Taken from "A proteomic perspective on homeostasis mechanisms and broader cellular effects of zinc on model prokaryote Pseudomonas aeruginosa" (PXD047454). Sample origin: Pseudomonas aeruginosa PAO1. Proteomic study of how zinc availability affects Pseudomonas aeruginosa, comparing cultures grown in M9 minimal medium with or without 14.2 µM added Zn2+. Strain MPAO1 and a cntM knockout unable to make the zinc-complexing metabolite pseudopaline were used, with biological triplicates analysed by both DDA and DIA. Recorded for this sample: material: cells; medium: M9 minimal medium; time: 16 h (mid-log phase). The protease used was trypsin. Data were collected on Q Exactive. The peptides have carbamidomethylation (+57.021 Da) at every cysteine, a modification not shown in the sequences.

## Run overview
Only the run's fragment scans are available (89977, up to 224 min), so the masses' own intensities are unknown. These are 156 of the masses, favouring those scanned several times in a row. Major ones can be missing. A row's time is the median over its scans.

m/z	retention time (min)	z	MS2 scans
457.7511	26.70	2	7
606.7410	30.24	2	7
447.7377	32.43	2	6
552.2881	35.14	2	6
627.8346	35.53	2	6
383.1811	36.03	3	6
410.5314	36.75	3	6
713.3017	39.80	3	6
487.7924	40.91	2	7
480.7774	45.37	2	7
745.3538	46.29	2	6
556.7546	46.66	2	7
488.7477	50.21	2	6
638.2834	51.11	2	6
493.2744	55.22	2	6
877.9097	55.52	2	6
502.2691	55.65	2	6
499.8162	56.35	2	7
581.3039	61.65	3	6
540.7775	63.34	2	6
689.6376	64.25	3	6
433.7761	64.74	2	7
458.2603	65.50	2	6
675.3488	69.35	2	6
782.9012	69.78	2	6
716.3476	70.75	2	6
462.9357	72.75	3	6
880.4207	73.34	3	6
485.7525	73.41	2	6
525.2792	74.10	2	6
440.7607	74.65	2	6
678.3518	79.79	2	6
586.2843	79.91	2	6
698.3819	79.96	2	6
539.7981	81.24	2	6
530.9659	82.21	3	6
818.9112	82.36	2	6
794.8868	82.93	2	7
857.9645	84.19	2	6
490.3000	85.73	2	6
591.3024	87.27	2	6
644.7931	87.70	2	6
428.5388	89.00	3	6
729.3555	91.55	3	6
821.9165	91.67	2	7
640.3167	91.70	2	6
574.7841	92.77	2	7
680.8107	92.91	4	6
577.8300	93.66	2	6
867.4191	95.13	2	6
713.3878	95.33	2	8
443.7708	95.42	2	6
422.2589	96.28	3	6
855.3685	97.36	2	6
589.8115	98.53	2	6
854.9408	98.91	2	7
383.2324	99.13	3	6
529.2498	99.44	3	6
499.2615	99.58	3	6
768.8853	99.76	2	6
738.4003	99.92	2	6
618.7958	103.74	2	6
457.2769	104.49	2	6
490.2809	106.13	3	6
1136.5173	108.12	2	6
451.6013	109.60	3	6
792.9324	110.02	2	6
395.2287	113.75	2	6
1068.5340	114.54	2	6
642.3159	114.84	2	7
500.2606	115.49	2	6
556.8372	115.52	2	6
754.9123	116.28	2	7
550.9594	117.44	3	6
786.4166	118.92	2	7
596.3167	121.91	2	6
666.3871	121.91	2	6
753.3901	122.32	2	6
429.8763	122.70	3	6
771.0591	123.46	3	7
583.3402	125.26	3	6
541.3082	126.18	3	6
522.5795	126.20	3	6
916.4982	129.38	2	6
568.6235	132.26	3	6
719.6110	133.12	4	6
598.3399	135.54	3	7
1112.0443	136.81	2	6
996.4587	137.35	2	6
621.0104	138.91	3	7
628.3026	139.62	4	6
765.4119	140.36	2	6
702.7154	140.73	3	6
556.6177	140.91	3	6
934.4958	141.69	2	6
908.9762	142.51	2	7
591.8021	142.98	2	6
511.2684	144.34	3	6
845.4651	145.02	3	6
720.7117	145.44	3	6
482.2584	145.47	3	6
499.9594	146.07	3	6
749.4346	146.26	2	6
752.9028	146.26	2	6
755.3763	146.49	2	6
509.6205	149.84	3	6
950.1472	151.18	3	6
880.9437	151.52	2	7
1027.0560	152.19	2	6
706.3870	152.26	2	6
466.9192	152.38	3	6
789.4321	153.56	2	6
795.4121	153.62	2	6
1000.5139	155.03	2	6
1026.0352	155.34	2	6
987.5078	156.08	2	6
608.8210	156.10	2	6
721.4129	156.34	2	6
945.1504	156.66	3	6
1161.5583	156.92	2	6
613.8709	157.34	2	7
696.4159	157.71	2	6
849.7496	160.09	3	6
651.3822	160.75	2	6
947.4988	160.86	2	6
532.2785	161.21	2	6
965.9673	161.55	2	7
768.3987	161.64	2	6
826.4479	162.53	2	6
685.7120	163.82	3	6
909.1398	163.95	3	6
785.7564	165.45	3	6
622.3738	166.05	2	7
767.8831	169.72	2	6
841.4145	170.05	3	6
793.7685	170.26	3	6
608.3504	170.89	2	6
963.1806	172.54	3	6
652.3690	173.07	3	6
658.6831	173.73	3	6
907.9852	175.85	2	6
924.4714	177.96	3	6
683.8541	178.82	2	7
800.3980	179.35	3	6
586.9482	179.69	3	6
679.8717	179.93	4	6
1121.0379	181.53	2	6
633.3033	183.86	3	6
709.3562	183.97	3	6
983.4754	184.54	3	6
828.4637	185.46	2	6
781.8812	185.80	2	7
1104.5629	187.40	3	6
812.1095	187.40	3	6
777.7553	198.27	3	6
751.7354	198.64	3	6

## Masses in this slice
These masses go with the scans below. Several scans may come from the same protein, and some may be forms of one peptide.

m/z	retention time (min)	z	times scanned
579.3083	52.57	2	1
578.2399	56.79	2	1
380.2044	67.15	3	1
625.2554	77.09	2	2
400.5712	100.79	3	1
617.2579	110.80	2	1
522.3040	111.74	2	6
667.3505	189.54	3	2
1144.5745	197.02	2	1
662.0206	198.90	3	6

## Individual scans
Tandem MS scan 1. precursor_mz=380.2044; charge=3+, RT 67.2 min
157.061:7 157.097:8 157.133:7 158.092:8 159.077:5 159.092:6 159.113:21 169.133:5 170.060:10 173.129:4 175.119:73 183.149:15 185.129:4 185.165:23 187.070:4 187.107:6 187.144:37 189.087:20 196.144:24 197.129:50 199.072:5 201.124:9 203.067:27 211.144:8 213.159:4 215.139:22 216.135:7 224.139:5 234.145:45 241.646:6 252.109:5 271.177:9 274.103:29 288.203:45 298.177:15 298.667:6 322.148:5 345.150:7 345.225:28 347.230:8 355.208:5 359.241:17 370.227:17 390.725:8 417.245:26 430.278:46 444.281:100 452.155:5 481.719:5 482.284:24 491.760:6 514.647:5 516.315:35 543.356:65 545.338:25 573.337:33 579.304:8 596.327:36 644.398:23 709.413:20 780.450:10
Call: GVSDALNHGLR
Reliability: secure
Fragment assignments:
175.119  y1
288.203  y2
596.327  y5
274.103  int SDA
345.225  y3
482.284  y4
709.413  y6
780.450  y7
271.177  y2-NH3
157.097  b2
158.092  y1-NH3
390.725  y7(2+)
579.304  y5-NH3
216.135  a3
241.646  y4(2+)
298.667  y5(2+)
491.760  y9(2+)
355.208  y6(2+)

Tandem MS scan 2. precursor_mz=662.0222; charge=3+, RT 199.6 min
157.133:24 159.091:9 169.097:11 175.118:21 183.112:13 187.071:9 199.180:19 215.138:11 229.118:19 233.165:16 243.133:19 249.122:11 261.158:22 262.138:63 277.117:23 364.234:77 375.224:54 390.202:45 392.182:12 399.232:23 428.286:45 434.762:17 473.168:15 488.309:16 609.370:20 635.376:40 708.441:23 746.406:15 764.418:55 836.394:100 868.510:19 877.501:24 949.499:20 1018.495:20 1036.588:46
Call: ILHPMDEISAIEFLIDK
Reliability: secure
Fragment assignments:
836.394  b7
364.234  b3
262.138  y2
764.418  y6
375.224  y3
390.202  int IEF
635.376  y5
877.501  y7
277.117  int EF
261.158  int FL
1018.495  b9-H2O
243.133  int EI
199.180  a2
229.118  int ID
488.309  y4
233.165  int FL-CO
746.406  y6-H2O
473.168  int PMDE
249.122  int EF-CO
215.138  int EI-CO

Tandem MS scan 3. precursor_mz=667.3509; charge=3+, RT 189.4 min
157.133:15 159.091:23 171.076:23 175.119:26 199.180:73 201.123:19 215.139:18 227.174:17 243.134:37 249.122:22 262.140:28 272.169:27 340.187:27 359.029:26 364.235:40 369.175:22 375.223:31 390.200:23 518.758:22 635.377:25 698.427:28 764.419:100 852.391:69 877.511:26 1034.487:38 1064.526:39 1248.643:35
Against scan 2, the neutral mass is about 15.99 Da heavier. The peaks in common include scan 2's b3, y2, y3, y5, y6 and y7. Moved by the same mass: scan 2's b7 to 852.391.
Call: ILHPM[Oxidation]DEISAIEFLIDK
Reliability: secure
Fragment assignments:
764.419  y6
199.180  a2
852.391  b7
364.235  b3
1034.487  b9-H2O
243.134  int EI
375.223  y3
262.140  y2
877.511  y7
635.377  y5
390.200  int IEF
201.123  int IS
215.139  int EI-CO
227.174  b2

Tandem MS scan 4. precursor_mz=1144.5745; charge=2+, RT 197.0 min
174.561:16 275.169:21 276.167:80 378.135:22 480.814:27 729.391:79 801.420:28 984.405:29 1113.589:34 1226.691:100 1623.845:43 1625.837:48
Call: GEFVMTPDLDDILLPGALDTR
Reliability: uncertain
Fragment assignments:
276.167  y2
729.391  y7
1623.845  y15

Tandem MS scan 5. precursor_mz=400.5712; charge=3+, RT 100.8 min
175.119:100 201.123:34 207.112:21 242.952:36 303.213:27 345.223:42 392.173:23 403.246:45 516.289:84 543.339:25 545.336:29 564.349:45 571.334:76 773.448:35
Call: RVFPAININR
Reliability: probable
Fragment assignments:
175.119  y1
516.289  y4
571.334  b5
403.246  b3
543.339  a5

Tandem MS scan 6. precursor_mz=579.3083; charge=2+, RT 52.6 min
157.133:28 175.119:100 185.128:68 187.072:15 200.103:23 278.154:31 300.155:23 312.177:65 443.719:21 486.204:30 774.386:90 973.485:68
Call: IAAQGYEIHR
Reliability: probable
Fragment assignments:
175.119  y1
774.386  y6
185.128  b2
973.485  y8
312.177  y2
157.133  a2
200.103  int AQ

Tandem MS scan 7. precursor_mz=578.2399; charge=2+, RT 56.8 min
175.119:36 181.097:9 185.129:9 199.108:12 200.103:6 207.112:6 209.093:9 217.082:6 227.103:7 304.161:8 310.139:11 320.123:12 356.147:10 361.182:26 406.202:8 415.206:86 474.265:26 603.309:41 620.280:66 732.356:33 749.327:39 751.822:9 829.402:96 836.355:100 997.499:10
Call: DGFSEGCVER
Reliability: secure
Fragment assignments:
836.355  y7
620.280  y5
749.327  y6
175.119  y1
320.123  b3
304.161  y2
Likely interfering peptide: EPTPEELGER (2+, m/z 578.78): b2 227.103, y3 361.182, y4 474.265, y5 603.309, y6 732.356, y7 829.402

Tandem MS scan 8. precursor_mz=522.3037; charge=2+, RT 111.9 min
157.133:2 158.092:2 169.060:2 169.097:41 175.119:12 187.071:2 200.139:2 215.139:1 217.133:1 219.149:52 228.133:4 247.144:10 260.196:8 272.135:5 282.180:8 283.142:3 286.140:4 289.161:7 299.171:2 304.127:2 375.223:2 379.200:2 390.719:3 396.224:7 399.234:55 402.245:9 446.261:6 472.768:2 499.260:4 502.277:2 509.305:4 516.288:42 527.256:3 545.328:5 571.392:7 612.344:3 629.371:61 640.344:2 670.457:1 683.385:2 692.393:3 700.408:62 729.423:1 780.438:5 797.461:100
Relative to scan 5, the neutral mass is about 156.10 Da lighter. Recurring here: scan 5's y1 and y4. Shifted by that mass: scan 5's b3 to 247.144 (b2 here).
Call: VFPAININR
Reliability: secure
Fragment assignments:
797.461  y7
700.408  y6
629.371  y5
399.234  y7(2+)
219.149  a2
516.288  y4
169.097  int PA
175.119  y1
247.144  b2
402.245  y3
282.180  int PAI
396.224  int PAIN
289.161  y2
272.135  y2-NH3
780.438  y7-NH3
228.133  int IN
499.260  y4-NH3
509.305  int PAINI
390.719  y7-NH3(2+)
612.344  y5-NH3
683.385  y6-NH3
299.171  int AIN
200.139  int IN-CO
472.768  y8(2+)
158.092  y1-NH3

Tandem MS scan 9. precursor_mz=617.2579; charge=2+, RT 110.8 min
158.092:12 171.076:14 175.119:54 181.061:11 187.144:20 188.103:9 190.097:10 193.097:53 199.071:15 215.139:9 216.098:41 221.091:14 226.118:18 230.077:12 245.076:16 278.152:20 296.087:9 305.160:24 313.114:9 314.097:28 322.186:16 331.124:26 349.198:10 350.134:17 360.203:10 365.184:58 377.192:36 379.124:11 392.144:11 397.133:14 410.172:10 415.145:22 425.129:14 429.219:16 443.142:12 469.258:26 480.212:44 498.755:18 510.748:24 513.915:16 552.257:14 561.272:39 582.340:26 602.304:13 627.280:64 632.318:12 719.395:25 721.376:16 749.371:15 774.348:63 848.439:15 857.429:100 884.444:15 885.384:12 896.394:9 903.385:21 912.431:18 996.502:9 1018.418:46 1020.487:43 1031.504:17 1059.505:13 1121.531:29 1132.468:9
Call: TNDEFFDSMK
Reliability: secure
Fragment assignments:
627.280  y5
774.348  y6
365.184  y3
1018.418  y8
480.212  y4
216.098  b2
314.097  b3-NH3
331.124  b3
903.385  y7
278.152  y2
350.134  int FDS
199.071  b2-NH3
443.142  b4-NH3
885.384  y7-H2O
392.144  int DEF
410.172  int FFD
1132.468  y9
188.103  a2
313.114  b3-H2O
Likely interfering peptide: GYRPQFYFR (2+, m/z 617.31): y1 175.119, b2 221.091, y2 322.186, b3 377.192, b5 602.304, y4 632.318, b6 749.371, y6 857.429, b7 912.431, b8 1059.505

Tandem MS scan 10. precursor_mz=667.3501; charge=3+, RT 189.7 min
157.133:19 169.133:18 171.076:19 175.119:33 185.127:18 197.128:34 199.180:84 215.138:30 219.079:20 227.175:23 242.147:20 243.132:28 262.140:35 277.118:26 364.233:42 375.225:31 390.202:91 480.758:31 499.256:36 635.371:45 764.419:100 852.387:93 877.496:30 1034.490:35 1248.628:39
Same precursor as scan 3 and at about the same time. Shared peaks include scan 3's b2, b3, b7, y2, y3, y5, y6 and y7.
Call: ILHPM[Oxidation]DEISAIEFLIDK
Reliability: secure
Fragment assignments:
764.419  y6
852.387  b7
390.202  int IEF
199.180  a2
635.371  y5
364.233  b3
262.140  y2
1034.490  b9-H2O
375.225  y3
877.496  y7
215.138  int EI-CO
243.132  int EI
277.118  int EF
227.175  b2
157.133  int AI-CO
185.127  int AI

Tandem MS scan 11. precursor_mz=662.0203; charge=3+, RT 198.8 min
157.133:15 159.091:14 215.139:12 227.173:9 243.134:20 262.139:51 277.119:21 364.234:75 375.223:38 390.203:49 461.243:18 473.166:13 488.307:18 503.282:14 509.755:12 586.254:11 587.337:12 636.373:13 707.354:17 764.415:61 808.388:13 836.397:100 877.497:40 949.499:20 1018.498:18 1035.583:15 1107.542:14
Same precursor as scan 2. Shared peaks include that scan's b3, b7, y2, y3, y4, y6 and y7.
Call: ILHPMDEISAIEFLIDK
Reliability: secure
Fragment assignments:
836.397  b7
364.234  b3
764.415  y6
262.139  y2
390.203  int IEF
877.497  y7
375.223  y3
277.119  int EF
243.134  int EI
488.307  y4
1018.498  b9-H2O
707.354  b6
1035.583  y9
1107.542  b10
503.282  int IEFL
473.166  int PMDE
215.139  int EI-CO
509.755  b9-H2O(2+)
586.254  int PMDEI
227.173  b2

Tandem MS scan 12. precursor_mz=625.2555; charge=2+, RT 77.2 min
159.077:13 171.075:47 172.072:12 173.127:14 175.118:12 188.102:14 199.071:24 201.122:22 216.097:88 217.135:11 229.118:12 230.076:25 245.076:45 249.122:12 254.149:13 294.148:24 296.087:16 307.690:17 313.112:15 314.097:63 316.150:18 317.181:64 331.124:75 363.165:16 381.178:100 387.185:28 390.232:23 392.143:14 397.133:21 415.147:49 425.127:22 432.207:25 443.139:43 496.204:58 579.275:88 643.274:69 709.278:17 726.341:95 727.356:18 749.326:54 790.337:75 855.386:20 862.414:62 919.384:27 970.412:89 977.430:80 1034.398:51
Against scan 9, the neutral mass is about 16.00 Da heavier. The peaks in common include scan 9's b2 and b3. Moved by the same mass: scan 9's y2 to 294.148, y3 to 381.178, y4 to 496.204, y5 to 643.274, y6 to 790.337.
Call: TNDEFFDSM[Oxidation]K
Reliability: secure
Fragment assignments:
381.178  y3
726.341  y6-CH4SO
970.412  y8-CH4SO
579.275  y5-CH4SO
216.097  b2
331.124  b3
790.337  y6
643.274  y5
317.181  y3-CH4SO
314.097  b3-NH3
496.204  y4
245.076  int DE
443.139  b4-NH3
919.384  y7
230.076  int ND
432.207  y4-CH4SO
294.148  y2
199.071  b2-NH3
855.386  y7-CH4SO
363.165  y3-H2O
313.112  b3-H2O
188.102  a2
392.143  int DEF
Likely interfering peptide: ASIDIEDDGSVK (2+, m/z 624.80): b2 159.077, b4 387.185, y4 390.232, y7 749.326, y8 862.414

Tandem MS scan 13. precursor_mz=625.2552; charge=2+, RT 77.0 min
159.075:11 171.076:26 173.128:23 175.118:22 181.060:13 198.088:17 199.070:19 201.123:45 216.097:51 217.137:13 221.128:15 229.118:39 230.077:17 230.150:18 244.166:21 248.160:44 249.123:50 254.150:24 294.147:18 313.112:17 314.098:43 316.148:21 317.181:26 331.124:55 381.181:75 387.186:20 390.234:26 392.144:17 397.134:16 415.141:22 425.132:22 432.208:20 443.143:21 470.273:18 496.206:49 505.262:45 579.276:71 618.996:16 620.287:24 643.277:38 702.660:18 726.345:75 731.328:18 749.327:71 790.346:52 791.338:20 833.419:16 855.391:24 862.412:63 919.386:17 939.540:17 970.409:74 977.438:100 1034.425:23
The same precursor as scan 12 and at about the same time. Shared peaks include scan 12's b2, b3, y2, y3, y4, y5, y6 and y7.
Call: TNDEFFDSM[Oxidation]K
Reliability: secure
Fragment assignments:
381.181  y3
726.345  y6-CH4SO
970.409  y8-CH4SO
579.276  y5-CH4SO
331.124  b3
790.346  y6
216.097  b2
496.206  y4
314.098  b3-NH3
643.277  y5
317.181  y3-CH4SO
855.391  y7-CH4SO
443.143  b4-NH3
432.208  y4-CH4SO
199.070  b2-NH3
294.147  y2
230.150  y2-CH4SO
392.144  int DEF
919.386  y7
198.088  b2-H2O
313.112  b3-H2O
Likely interfering peptide: ASIDIEDDGSVK (2+, m/z 624.80): b2 159.075, b4 387.186, y4 390.234, y5 505.262, y6 620.287, y7 749.327, y8 862.412, y9 977.438

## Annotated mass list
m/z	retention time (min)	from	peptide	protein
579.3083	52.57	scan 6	IAAQGYEIHR	Probable glycosyl transferase (Q9I4V9)
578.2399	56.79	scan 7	DGFSEGCVER	Probable glycosyl transferase (Q9I4V9)
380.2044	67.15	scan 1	GVSDALNHGLR	Probable glycosyl transferase (Q9I4V9)
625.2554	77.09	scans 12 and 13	TNDEFFDSM[Oxidation]K	rho
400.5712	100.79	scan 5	RVFPAININR	rho
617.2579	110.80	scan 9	TNDEFFDSMK	rho
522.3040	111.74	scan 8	VFPAININR	rho
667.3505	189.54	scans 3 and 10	ILHPM[Oxidation]DEISAIEFLIDK	rho
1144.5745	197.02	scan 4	GEFVMTPDLDDILLPGALDTR (uncertain)	Probable glycosyl transferase (Q9I4V9), if the peptide is right
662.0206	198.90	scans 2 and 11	ILHPMDEISAIEFLIDK	rho

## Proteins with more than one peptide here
- Scans 1, 6 and 7: 3 peptides of Probable glycosyl transferase (PA1014, Q9I4V9). These scans cover residues 99-109, 163-172 and 218-227 of its 330 residues. Scan 4 may belong here too.
- Scans 2, 3, 5, 8, 9, 10, 11, 12 and 13: 4 peptides of Transcription termination factor Rho (rho, Q9HTV1). These scans cover residues 353-362, 386-402 and 408-417 of its 419 residues.